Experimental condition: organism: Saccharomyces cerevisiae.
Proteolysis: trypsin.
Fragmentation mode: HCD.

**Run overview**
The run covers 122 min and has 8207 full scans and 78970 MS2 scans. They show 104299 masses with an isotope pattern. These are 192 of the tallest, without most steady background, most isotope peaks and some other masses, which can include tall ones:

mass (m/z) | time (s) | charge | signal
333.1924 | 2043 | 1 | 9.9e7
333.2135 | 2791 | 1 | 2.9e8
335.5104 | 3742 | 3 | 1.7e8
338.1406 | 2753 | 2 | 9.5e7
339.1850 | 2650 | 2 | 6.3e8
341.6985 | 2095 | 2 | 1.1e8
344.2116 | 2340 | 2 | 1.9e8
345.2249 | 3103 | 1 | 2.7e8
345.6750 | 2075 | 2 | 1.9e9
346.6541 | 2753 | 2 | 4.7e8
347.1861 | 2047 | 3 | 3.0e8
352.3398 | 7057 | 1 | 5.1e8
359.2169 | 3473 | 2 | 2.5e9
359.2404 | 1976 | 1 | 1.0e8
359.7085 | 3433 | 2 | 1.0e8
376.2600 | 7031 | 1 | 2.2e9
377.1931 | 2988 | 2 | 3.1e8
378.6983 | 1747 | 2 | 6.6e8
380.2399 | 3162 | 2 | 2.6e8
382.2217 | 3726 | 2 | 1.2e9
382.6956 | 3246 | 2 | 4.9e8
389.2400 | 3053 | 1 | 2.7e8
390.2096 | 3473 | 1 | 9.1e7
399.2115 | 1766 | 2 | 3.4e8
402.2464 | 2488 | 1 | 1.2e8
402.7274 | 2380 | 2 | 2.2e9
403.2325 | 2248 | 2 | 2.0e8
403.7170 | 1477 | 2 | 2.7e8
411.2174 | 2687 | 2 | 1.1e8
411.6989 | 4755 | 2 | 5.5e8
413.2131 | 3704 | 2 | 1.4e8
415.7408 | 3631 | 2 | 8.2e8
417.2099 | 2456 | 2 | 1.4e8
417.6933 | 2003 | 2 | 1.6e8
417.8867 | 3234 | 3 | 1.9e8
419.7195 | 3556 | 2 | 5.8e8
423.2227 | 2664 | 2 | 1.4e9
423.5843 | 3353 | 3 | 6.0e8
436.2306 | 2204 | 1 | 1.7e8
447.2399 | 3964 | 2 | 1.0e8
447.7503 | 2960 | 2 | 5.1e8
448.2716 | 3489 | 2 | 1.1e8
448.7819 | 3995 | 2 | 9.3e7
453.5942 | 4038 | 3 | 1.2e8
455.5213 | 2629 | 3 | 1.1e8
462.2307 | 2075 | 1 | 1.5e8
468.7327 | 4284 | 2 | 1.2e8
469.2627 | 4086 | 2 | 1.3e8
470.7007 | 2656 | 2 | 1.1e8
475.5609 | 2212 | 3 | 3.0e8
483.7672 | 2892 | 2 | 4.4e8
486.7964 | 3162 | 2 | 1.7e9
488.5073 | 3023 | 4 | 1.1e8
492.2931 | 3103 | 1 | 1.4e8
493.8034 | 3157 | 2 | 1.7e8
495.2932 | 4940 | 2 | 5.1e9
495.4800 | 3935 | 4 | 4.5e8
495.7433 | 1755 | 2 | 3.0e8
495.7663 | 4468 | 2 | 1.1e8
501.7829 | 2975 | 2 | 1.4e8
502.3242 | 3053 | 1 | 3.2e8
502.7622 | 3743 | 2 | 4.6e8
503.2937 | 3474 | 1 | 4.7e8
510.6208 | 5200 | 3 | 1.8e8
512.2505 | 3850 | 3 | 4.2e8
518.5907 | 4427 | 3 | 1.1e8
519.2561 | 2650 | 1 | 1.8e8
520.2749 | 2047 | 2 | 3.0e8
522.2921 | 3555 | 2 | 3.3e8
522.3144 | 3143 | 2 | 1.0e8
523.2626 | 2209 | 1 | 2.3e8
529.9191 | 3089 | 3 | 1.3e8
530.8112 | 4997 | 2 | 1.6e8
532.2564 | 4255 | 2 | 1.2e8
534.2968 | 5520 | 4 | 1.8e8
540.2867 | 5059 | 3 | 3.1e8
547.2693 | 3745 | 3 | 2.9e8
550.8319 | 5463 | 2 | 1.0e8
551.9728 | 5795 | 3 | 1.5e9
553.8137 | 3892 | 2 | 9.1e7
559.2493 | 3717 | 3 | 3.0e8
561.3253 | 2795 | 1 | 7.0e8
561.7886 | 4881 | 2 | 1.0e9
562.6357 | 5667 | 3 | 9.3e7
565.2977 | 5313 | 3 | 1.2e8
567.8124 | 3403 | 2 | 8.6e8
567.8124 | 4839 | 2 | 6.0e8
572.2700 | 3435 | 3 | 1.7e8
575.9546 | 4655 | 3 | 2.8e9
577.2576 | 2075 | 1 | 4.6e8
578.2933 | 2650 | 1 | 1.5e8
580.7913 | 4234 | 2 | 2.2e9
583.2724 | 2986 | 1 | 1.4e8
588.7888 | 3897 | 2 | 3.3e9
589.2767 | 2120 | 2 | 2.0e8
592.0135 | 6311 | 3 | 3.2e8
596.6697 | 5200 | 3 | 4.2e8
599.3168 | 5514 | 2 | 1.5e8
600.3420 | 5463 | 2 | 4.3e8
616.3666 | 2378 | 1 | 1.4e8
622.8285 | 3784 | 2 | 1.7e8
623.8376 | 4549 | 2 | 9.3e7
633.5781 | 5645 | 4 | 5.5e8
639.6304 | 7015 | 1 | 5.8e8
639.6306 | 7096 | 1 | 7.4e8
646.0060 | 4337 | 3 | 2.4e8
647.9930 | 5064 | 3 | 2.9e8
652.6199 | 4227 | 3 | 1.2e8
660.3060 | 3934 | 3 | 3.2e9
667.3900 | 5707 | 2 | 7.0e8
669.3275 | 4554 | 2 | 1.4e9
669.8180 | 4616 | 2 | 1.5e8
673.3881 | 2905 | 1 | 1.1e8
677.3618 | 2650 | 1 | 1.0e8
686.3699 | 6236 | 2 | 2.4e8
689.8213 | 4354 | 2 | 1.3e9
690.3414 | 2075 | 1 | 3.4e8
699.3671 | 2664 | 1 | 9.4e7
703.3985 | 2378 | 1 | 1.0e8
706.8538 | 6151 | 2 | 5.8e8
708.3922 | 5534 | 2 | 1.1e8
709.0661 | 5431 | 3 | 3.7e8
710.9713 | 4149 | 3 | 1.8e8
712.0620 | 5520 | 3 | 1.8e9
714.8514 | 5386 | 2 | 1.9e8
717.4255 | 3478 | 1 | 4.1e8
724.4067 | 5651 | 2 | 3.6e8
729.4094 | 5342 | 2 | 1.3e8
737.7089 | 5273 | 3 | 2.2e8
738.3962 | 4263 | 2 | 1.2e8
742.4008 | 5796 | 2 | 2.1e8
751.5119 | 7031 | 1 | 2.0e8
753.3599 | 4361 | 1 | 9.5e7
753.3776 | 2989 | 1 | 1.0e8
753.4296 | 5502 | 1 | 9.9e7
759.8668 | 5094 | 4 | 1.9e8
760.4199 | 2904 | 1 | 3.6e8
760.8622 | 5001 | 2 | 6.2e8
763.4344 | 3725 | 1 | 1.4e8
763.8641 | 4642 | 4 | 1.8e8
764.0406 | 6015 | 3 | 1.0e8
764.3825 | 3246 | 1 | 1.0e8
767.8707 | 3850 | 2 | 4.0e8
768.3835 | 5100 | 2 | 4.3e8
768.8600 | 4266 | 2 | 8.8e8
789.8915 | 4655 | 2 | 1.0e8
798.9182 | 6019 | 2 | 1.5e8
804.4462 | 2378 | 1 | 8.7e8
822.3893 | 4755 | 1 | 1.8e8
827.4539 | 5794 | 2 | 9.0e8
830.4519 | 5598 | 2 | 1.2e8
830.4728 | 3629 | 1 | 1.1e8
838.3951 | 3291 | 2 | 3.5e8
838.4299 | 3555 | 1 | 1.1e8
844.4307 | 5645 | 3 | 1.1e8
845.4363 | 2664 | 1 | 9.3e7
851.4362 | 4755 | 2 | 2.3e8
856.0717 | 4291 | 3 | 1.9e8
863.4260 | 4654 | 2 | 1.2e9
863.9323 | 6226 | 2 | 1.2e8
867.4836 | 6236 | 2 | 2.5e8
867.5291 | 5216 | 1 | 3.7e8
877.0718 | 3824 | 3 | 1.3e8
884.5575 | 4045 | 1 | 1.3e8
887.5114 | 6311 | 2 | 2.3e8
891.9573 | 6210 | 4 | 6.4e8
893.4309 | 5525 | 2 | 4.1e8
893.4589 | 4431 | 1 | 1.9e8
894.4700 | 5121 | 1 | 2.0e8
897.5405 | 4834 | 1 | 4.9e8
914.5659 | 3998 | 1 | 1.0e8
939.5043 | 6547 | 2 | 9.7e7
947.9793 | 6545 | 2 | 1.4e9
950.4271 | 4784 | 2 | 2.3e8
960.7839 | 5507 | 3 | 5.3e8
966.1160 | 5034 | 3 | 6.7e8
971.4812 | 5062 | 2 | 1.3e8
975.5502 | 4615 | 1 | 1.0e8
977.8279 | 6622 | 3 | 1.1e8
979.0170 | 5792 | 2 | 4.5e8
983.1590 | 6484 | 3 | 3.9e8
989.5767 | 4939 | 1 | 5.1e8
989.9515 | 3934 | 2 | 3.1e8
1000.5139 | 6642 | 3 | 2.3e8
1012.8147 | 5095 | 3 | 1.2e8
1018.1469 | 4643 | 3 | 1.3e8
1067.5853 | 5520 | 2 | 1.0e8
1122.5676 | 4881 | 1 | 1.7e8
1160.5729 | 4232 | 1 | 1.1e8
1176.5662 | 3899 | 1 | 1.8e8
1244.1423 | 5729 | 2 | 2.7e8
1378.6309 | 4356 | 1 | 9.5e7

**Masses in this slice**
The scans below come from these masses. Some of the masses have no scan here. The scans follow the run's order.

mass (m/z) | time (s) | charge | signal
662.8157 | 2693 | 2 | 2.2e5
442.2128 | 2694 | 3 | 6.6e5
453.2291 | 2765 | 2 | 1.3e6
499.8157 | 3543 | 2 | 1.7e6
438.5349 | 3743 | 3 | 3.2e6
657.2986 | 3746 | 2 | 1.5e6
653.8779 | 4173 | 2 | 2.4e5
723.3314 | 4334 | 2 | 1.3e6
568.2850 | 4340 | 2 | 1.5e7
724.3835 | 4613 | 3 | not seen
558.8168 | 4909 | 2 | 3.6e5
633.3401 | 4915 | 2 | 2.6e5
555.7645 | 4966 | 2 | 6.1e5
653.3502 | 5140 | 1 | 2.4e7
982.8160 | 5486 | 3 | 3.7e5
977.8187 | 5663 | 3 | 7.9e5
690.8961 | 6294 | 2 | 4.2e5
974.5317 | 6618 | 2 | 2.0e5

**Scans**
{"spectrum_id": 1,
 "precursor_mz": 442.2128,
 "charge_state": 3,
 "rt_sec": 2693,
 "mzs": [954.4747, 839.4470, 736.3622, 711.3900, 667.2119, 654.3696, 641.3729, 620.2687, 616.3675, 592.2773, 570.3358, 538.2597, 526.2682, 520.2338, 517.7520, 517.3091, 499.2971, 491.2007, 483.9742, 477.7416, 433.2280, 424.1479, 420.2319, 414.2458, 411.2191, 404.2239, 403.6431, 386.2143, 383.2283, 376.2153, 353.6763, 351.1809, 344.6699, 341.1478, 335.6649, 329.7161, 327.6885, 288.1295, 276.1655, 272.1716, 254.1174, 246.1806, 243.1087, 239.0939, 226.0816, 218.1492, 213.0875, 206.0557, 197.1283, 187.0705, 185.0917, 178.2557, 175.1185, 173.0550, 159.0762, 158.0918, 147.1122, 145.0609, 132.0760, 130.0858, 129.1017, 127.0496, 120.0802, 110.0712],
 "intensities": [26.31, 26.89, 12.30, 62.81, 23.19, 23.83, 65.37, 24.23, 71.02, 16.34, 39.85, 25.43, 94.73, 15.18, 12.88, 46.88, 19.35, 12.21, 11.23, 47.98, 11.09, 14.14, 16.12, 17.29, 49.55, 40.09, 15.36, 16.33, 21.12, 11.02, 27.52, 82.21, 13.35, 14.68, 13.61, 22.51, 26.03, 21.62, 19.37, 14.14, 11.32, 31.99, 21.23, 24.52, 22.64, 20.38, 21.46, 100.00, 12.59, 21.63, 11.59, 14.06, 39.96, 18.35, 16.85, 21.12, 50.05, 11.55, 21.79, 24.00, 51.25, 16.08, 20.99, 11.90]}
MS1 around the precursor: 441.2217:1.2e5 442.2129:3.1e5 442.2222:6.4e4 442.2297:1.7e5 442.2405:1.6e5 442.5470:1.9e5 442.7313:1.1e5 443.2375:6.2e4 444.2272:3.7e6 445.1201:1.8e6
Proposed peptide: GDTPDQGHLQTR
Posterior probability: 99%
Alternatives: none close
Ion assignments:
* 110.0712 = imm. H
* 145.0609 = a2+
* 158.0918 = y1-NH3+
* 173.0550 = b2+
* 175.1185 = y1+
* 276.1655 = y2+
* 327.6885 = y5++
* 341.1478 = int(PDQ)
* 351.1809 = y9+++
* 386.2143 = y3-H2O+
* 404.2239 = y3+
* 411.2191 = y7-H2O++
* 420.2319 = y7++
* 477.7416 = y8++
* 499.2971 = y4-H2O+
* 517.3091 = y4+
* 517.7520 = y9-NH3++
* 526.2682 = y9++
* 654.3696 = y5+
* 711.3900 = y6+
* 839.4470 = y7+
* 954.4747 = y8+

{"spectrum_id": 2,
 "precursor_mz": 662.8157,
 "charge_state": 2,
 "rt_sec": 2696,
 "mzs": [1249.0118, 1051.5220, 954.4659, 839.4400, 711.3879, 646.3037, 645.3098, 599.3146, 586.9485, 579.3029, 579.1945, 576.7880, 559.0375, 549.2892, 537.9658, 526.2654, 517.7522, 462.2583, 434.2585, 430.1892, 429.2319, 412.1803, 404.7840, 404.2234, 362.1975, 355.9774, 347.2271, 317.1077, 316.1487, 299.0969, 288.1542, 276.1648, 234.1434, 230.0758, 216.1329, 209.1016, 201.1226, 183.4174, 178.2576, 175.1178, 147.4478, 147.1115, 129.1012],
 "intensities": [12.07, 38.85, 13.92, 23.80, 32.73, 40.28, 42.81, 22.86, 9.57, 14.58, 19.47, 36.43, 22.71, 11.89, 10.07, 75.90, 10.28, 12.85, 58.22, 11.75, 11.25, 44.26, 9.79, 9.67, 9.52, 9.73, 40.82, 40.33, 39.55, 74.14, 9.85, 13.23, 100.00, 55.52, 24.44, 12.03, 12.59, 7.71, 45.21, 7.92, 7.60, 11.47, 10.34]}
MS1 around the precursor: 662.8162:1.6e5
Same neutral mass as scan 1, at another charge and at about the same time. Shared peaks include that scan's y1+, y2+, y3+, y6+, y7+, y8+ and y9++.
Proposed peptide: GDTPDQGHLQTR
Posterior probability: 99%
Alternatives: none close
Ion assignments:
* 175.1178 = y1+
* 276.1648 = y2+
* 404.2234 = y3+
* 517.7522 = y9-NH3++
* 526.2654 = y9++
* 576.7880 = y10++
* 711.3879 = y6+
* 839.4400 = y7+
* 954.4659 = y8+
* 1051.5220 = y9+

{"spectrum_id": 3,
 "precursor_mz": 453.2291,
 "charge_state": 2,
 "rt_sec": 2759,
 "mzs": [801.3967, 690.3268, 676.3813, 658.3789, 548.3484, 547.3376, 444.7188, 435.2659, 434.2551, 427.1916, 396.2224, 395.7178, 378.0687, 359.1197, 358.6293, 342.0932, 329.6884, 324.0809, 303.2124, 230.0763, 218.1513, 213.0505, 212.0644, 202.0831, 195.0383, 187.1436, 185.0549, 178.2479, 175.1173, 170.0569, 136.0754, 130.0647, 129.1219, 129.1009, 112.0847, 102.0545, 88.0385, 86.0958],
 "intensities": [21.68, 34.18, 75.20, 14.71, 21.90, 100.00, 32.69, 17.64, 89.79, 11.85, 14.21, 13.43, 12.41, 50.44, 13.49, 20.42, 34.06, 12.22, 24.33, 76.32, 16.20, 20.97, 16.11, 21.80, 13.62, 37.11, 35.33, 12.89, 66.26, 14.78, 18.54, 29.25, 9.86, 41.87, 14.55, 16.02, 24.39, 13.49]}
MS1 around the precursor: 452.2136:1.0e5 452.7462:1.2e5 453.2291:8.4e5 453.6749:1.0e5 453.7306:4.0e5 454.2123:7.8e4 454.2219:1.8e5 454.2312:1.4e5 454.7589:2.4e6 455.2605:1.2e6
Proposed peptide: DNEIMKR
Posterior probability: 99%
Alternatives: none close
Ion assignments:
* 86.0958 = imm. L/I
* 88.0385 = a1+
* 102.0545 = imm. E
* 175.1173 = y1+
* 202.0831 = a2+
* 212.0644 = b2-H2O+
* 213.0505 = b2-NH3+
* 230.0763 = b2+
* 303.2124 = y2+
* 329.6884 = y5-H2O++
* 342.0932 = b3-NH3+
* 359.1197 = b3+
* 395.7178 = y6++
* 434.2551 = y3+
* 444.7188 = parent-NH3++
* 547.3376 = y4+
* 658.3789 = y5-H2O+
* 676.3813 = y5+

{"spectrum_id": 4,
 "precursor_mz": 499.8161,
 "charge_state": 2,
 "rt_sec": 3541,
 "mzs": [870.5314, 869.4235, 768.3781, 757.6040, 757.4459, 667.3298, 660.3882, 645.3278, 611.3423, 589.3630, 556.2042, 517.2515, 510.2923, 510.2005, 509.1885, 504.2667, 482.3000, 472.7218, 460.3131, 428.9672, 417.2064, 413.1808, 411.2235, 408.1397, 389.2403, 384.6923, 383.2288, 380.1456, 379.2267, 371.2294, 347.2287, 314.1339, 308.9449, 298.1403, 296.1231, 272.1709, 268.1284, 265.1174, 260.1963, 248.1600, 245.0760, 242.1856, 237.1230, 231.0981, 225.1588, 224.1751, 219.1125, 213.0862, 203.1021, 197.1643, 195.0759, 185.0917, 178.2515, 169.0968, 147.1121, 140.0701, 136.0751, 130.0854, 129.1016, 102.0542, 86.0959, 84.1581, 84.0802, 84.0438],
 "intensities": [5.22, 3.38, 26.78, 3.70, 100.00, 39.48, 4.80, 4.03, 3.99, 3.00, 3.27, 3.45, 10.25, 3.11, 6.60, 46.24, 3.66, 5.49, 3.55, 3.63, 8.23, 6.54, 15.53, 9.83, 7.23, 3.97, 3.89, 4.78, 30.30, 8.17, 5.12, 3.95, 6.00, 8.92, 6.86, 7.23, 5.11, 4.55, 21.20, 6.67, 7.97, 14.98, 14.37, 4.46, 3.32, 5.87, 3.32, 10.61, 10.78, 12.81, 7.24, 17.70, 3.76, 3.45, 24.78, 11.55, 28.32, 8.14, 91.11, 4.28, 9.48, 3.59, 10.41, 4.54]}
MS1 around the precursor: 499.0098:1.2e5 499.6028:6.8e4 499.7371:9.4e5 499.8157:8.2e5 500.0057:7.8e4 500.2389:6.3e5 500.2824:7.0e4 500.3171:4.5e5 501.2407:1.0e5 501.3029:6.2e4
Proposed peptide: KIPAEIVTK
Posterior probability: 99%
Alternatives: none close
Ion assignments:
* 84.0438 = imm. E-H2O
* 84.0802 = imm. K-NH3
* 86.0959 = imm. L/I
* 102.0542 = imm. E
* 129.1016 = y1-H2O+
* 130.0854 = y1-NH3+
* 147.1121 = y1+
* 224.1751 = b2-H2O+
* 225.1588 = b2-NH3+
* 242.1856 = b2+
* 248.1600 = y2+
* 298.1403 = int(PAE)
* 347.2287 = y3+
* 379.2267 = y7++
* 411.2235 = int(IPAE)
* 460.3131 = y4+
* 510.2923 = int(PAEIV)
* 589.3630 = y5+
* 611.3423 = int(PAEIVT)
* 660.3882 = y6+
* 757.4459 = y7+
* 870.5314 = y8+

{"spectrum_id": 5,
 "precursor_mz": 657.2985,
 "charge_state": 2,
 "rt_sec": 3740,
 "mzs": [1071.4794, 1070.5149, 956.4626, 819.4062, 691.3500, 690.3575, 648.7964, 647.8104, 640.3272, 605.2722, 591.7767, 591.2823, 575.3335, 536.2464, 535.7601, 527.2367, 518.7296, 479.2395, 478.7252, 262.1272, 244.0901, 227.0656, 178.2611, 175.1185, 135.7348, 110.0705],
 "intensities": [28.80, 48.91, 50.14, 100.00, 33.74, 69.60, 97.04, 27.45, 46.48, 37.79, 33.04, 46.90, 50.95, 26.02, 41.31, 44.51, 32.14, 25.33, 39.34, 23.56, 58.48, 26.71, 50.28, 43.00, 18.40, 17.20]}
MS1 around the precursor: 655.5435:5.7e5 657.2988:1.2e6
Proposed peptide: DQNHEDC[+71.0371]LLR
Posterior probability: 90%
Alternatives: none close
Ion assignments:
* 110.0705 = imm. H
* 175.1185 = y1+
* 227.0656 = b2-NH3+
* 244.0901 = b2+
* 478.7252 = y7++
* 527.2367 = y8-NH3++
* 535.7601 = y8++
* 575.3335 = y4+
* 591.2823 = y9-NH3++
* 648.7964 = parent-NH3++
* 690.3575 = y5+
* 819.4062 = y6+
* 956.4626 = y7+
* 1070.5149 = y8+

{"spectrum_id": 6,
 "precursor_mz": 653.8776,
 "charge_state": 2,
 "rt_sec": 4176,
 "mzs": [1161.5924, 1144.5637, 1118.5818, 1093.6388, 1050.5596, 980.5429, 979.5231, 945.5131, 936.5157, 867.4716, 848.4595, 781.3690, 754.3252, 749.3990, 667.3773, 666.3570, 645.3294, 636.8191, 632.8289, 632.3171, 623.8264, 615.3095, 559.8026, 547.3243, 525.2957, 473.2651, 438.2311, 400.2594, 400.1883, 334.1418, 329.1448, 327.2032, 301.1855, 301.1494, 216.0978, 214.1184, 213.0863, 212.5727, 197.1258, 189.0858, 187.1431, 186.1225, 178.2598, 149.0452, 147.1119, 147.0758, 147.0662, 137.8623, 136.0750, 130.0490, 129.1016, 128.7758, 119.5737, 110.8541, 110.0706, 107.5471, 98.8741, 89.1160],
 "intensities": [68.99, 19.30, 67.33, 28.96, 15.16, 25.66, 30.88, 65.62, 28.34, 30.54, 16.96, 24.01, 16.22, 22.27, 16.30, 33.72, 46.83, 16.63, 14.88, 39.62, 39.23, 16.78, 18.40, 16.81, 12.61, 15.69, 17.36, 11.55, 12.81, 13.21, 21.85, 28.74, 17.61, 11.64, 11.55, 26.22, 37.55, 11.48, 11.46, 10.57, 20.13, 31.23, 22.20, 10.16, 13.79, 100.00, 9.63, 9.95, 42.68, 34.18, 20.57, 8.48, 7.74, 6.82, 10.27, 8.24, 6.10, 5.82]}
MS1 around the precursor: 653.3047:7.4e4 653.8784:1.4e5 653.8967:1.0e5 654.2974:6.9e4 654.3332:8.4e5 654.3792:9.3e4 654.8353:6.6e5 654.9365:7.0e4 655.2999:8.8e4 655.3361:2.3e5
Proposed peptide: NVLLAEHAQALK
Posterior probability: 99%
Alternatives: none close
Ion assignments:
* 110.0706 = imm. H
* 129.1016 = y1-H2O+
* 147.1119 = y1+
* 186.1225 = a2+
* 214.1184 = b2+
* 327.2032 = b3+
* 547.3243 = y10++
* 667.3773 = y6+
* 848.4595 = b8+
* 867.4716 = y8+
* 980.5429 = y9+
* 1093.6388 = y10+

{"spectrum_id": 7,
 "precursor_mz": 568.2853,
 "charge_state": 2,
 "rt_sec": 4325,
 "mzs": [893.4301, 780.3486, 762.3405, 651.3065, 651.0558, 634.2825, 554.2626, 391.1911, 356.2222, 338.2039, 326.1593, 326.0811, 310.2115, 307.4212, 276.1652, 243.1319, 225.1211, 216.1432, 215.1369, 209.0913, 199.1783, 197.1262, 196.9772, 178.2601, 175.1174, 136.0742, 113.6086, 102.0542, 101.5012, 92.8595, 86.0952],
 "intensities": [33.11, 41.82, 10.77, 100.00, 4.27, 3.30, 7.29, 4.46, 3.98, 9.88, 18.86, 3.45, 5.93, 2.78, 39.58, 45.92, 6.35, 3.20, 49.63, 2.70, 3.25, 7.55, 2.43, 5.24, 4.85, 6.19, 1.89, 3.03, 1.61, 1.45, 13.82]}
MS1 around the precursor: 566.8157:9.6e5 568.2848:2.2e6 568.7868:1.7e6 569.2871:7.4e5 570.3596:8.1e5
Proposed peptide: ELIEPYDTR
Posterior probability: 99%
Alternatives: none close
Ion assignments:
* 86.0952 = imm. L/I
* 102.0542 = a1+
* 136.0742 = imm. Y
* 175.1174 = y1+
* 215.1369 = a2+
* 225.1211 = b2-H2O+
* 243.1319 = b2+
* 276.1652 = y2+
* 326.1593 = y5++
* 338.2039 = b3-H2O+
* 356.2222 = b3+
* 391.1911 = y3+
* 554.2626 = y4+
* 634.2825 = y5-NH3+
* 651.3065 = y5+
* 762.3405 = y6-H2O+
* 780.3486 = y6+
* 893.4301 = y7+

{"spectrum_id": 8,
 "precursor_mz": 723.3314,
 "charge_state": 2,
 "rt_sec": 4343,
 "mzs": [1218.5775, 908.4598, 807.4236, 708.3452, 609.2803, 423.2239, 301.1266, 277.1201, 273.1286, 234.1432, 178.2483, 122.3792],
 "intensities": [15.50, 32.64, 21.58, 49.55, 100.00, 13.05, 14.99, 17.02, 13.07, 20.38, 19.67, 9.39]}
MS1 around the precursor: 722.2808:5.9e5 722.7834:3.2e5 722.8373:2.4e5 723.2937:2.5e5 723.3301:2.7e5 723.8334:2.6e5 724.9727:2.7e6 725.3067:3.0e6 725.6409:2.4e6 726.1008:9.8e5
Proposed peptide: FENM[+15.9949]TVVPYC[+71.0371]R
Posterior probability: 90%
Alternatives: none close
Ion assignments:
* 277.1201 = b2+
* 609.2803 = y4+
* 708.3452 = y5+
* 807.4236 = y6+
* 908.4598 = y7+

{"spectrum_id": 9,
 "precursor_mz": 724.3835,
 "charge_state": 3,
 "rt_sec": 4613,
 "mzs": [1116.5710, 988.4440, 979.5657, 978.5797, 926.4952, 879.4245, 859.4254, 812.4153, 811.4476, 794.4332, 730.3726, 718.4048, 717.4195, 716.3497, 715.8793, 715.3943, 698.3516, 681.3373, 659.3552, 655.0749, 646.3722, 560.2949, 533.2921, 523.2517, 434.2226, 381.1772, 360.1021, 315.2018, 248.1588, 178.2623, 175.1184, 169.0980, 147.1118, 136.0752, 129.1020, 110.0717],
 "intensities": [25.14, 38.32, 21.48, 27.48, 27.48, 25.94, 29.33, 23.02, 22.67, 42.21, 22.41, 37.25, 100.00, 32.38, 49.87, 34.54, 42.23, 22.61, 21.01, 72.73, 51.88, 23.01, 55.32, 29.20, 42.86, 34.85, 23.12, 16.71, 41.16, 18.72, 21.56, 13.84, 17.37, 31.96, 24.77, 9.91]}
Proposed peptide: SKVNTPAIDENGNLAIVGETK selected as M+1
Posterior probability: 85%
Alternatives: none close
Ion assignments:
* 129.1020 = y1-H2O+
* 147.1118 = y1+
* 248.1588 = y2+
* 315.2018 = b3+
* 434.2226 = y4+
* 533.2921 = y5+
* 646.3722 = y6+
* 717.4195 = y7+
* 794.4332 = b8-NH3+
* 812.4153 = y16-NH3++
* 926.4952 = b9+

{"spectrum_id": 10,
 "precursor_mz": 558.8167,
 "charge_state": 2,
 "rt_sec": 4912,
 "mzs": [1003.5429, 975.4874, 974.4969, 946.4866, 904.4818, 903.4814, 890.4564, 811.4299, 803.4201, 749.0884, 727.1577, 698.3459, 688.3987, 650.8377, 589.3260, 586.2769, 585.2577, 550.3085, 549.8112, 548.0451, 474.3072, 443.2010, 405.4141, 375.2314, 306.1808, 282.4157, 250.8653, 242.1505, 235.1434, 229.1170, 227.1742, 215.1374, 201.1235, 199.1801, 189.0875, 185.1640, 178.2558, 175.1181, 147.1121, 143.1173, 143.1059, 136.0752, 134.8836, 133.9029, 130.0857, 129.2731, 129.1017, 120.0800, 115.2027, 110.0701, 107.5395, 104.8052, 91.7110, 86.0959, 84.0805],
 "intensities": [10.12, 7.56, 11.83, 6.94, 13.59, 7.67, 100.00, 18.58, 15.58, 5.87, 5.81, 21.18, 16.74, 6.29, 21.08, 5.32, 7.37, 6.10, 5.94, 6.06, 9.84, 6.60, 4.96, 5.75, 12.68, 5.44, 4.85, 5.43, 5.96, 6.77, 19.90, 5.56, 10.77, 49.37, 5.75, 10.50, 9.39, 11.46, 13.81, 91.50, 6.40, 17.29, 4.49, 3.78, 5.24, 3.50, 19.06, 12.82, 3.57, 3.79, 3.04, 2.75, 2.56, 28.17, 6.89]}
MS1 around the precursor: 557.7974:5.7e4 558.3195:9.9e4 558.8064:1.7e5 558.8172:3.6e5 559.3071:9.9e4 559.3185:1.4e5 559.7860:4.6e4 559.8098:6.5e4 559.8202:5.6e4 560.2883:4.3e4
Proposed peptide: LLSDVDVSIR
Posterior probability: 99%
Alternatives: none close
Ion assignments:
* 86.0959 = imm. L/I
* 175.1181 = y1+
* 199.1801 = a2+
* 201.1235 = int(LS)
* 227.1742 = b2+
* 375.2314 = y3+
* 474.3072 = y4+
* 549.8112 = parent-H2O++
* 550.3085 = parent-NH3++
* 589.3260 = y5+
* 688.3987 = y6+
* 803.4201 = y7+
* 811.4299 = b8-H2O+
* 890.4564 = y8+
* 1003.5429 = y9+

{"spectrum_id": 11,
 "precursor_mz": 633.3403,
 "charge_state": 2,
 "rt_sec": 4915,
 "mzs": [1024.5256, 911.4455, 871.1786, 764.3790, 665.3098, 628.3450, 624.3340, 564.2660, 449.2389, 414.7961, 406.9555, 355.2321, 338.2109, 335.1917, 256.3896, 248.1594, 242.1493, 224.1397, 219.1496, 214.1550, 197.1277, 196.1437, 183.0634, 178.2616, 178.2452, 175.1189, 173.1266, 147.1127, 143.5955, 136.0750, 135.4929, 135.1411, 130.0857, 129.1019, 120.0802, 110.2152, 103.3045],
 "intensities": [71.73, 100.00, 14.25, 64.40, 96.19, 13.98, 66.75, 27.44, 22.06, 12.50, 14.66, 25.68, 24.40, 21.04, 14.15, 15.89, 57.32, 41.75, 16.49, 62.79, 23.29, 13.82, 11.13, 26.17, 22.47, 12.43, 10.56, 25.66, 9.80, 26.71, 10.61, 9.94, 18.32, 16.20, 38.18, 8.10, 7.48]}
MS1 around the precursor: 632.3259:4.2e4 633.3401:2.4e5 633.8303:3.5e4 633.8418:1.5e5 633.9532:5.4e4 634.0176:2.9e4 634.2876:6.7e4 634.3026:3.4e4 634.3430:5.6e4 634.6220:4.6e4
Proposed peptide: QLIFVTN[+0.9840]NSTK
Posterior probability: 85%
Alternatives: QLIFVTNN[+0.9840]STK, 15%
Positional isomers that this scan does not fully resolve.
Ion assignments (top candidate):
* 120.0802 = imm. F
* 129.1019 = y1-H2O+
* 130.0857 = y1-NH3+
* 147.1127 = y1+
* 214.1550 = a2+
* 224.1397 = b2-H2O+
* 242.1493 = b2+
* 248.1594 = y2+
* 335.1917 = y3+
* 338.2109 = b3-NH3+
* 355.2321 = b3+
* 449.2389 = y4+
* 564.2660 = y5+
* 624.3340 = parent-H2O++
* 665.3098 = y6+
* 764.3790 = y7+
* 911.4455 = y8+
* 1024.5256 = y9+

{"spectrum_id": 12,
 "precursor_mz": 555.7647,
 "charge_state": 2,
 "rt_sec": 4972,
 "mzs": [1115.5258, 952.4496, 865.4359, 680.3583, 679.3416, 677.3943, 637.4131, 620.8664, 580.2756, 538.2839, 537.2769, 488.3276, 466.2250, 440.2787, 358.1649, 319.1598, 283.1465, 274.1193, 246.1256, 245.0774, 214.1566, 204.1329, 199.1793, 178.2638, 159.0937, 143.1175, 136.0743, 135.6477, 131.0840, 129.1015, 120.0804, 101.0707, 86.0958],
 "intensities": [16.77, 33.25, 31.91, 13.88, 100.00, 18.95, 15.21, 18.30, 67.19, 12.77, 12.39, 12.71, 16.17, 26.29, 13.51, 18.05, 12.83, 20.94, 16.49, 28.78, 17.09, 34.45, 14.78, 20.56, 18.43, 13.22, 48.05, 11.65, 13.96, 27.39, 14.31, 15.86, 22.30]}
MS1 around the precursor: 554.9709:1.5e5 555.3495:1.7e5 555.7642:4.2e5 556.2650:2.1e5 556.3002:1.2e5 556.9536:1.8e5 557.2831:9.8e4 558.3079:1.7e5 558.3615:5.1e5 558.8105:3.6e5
Proposed peptide: GTSWVNFDGK
Posterior probability: 99%
Alternatives: none close
Ion assignments:
* 120.0804 = imm. F
* 129.1015 = y1-H2O+
* 131.0840 = a2+
* 159.0937 = imm. W
* 204.1329 = y2+
* 274.1193 = int(SW)
* 319.1598 = y3+
* 466.2250 = y4+
* 580.2756 = y5+
* 679.3416 = y6+
* 865.4359 = y7+
* 952.4496 = y8+

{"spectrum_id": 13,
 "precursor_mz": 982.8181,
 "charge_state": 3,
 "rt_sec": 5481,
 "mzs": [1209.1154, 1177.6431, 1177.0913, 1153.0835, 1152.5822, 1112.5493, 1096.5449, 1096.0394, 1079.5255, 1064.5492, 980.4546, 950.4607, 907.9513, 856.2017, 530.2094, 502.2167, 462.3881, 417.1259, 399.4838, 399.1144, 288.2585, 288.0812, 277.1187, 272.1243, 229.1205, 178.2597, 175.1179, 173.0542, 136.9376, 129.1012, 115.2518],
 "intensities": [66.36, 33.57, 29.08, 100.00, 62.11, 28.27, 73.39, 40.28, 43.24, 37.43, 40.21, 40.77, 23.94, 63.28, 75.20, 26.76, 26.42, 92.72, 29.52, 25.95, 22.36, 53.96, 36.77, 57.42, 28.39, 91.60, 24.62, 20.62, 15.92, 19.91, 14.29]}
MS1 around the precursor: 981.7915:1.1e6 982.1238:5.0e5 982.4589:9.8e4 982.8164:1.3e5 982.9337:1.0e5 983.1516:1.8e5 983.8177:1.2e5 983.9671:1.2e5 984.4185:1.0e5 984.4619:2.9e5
Proposed peptide: DGDEIIIDADNNKIDLLVSDKEM[+15.9949]AQR
Posterior probability: 90%
Alternatives: none close
Ion assignments:
* 173.0542 = b2+
* 175.1179 = y1+
* 229.1205 = int(ID)
* 288.0812 = b3+
* 399.1144 = b4-H2O+
* 417.1259 = b4+
* 502.2167 = a5+
* 530.2094 = b5+
* 980.4546 = y8+
* 1079.5255 = y9+
* 1096.0394 = y19++
* 1096.5449 = y19++ 13C
* 1152.5822 = y20++
* 1153.0835 = y20++ 13C
* 1209.1154 = y21++

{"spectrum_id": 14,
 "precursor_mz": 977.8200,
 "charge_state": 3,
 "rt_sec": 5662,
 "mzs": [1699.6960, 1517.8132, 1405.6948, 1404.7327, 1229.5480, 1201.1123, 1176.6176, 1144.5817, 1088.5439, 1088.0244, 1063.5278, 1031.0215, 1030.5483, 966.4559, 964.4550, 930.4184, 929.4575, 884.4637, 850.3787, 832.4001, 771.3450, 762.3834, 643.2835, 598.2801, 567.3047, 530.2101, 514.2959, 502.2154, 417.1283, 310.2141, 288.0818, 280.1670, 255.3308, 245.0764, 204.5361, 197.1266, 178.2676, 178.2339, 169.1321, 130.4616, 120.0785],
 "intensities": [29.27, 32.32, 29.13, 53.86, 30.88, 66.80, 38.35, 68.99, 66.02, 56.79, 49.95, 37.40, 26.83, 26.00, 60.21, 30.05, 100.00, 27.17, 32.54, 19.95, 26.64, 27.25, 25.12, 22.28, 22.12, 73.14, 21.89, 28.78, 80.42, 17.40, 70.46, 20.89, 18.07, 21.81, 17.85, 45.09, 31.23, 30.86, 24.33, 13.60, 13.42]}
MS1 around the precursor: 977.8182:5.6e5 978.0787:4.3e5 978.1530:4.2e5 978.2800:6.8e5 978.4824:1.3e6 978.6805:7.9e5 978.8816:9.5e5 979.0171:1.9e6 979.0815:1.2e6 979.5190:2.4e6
Proposed peptide: DGDEIIIDADNNKIDLLVSDKEMAQR selected as M+1
Posterior probability: 90%
Alternatives: none close
Ion assignments:
* 245.0764 = int(DE)
* 288.0818 = b3+
* 417.1283 = b4+
* 502.2154 = a5+
* 530.2101 = b5+
* 643.2835 = b6+
* 762.3834 = y6+
* 964.4550 = y8+
* 1063.5278 = y9+
* 1088.0244 = y19++
* 1144.5817 = y20++
* 1176.6176 = y10+
* 1201.1123 = y21++
* 1404.7327 = y12+
* 1517.8132 = y13+

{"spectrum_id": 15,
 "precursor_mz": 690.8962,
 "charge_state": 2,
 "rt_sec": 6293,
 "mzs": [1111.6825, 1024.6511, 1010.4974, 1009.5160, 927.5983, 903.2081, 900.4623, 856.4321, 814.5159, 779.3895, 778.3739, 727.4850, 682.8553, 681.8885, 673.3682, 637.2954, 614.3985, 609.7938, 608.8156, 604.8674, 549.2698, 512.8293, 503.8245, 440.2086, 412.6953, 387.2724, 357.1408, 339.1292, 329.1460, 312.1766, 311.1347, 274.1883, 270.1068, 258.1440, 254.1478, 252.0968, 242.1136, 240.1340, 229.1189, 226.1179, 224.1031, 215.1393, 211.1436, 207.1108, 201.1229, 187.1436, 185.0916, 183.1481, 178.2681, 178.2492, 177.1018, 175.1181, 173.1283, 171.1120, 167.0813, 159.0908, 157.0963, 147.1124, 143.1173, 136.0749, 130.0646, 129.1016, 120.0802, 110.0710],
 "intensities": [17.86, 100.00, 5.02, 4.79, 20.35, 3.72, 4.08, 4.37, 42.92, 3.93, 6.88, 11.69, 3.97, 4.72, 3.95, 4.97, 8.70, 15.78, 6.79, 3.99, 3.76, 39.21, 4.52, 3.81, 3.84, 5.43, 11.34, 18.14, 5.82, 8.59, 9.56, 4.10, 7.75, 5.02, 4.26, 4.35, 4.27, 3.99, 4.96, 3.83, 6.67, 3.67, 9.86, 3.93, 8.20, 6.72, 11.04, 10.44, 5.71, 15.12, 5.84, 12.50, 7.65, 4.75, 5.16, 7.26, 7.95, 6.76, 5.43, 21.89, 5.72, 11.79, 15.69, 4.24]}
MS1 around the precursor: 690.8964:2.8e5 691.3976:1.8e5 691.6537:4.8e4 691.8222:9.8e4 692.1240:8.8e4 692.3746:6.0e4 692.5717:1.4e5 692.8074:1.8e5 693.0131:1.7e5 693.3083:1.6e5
Proposed peptide: DGPSPLSLNLLVR
Posterior probability: 99%
Alternatives: none close
Ion assignments:
* 157.0963 = int(PS-CO)
* 167.0813 = int(PS-H2O)
* 173.1283 = int(LS-CO)
* 175.1181 = y1+
* 183.1481 = int(PL-CO)
* 185.0916 = int(PS)
* 201.1229 = int(LS)
* 211.1436 = int(PL)
* 242.1136 = a3+
* 252.0968 = b3-H2O+
* 270.1068 = b3+
* 274.1883 = y2+
* 329.1460 = a4+
* 339.1292 = b4-H2O+
* 357.1408 = b4+
* 387.2724 = y3+
* 503.8245 = y9-H2O++
* 512.8293 = y9++
* 549.2698 = b6-H2O+
* 604.8674 = y11++
* 614.3985 = y5+
* 681.8885 = parent-H2O++
* 727.4850 = y6+
* 814.5159 = y7+
* 927.5983 = y8+
* 1024.6511 = y9+
* 1111.6825 = y10+

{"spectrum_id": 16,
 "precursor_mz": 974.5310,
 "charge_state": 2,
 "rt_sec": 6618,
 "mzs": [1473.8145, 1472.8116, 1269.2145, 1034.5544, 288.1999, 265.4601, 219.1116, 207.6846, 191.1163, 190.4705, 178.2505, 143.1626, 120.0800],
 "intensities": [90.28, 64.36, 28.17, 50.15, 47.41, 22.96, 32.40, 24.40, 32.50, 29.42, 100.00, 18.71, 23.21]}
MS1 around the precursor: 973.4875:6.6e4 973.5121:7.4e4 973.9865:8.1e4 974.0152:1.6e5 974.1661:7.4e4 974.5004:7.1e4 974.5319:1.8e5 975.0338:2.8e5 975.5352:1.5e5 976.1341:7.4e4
Proposed peptide: AFVASPELVTAFAIAGDLR
Posterior probability: 60%
Alternatives: none close
Ion assignments:
* 120.0800 = imm. F
* 191.1163 = a2+
* 219.1116 = b2+
* 288.1999 = y2+
* 1034.5544 = y10+
* 1472.8116 = y14+
* 1473.8145 = y14+ 13C

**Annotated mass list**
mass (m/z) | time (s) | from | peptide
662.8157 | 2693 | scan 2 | GDTPDQGHLQTR
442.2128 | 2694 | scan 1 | GDTPDQGHLQTR
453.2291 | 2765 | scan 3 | DNEIMKR
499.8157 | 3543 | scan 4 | KIPAEIVTK
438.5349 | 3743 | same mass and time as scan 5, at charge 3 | DQNHEDC[+71.0371]LLR
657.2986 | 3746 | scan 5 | DQNHEDC[+71.0371]LLR
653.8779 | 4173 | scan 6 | NVLLAEHAQALK
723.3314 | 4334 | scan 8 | FENM[+15.9949]TVVPYC[+71.0371]R
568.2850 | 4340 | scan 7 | ELIEPYDTR
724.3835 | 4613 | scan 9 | SKVNTPAIDENGNLAIVGETK selected as M+1
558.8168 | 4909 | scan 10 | LLSDVDVSIR
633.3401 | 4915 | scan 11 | QLIFVTN[+0.9840]NSTK (site uncertain)
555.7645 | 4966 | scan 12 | GTSWVNFDGK
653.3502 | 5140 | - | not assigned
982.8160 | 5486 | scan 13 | DGDEIIIDADNNKIDLLVSDKEM[+15.9949]AQR
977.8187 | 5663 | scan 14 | DGDEIIIDADNNKIDLLVSDKEMAQR selected as M+1
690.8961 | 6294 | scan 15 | DGPSPLSLNLLVR
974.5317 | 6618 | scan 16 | AFVASPELVTAFAIAGDLR (uncertain)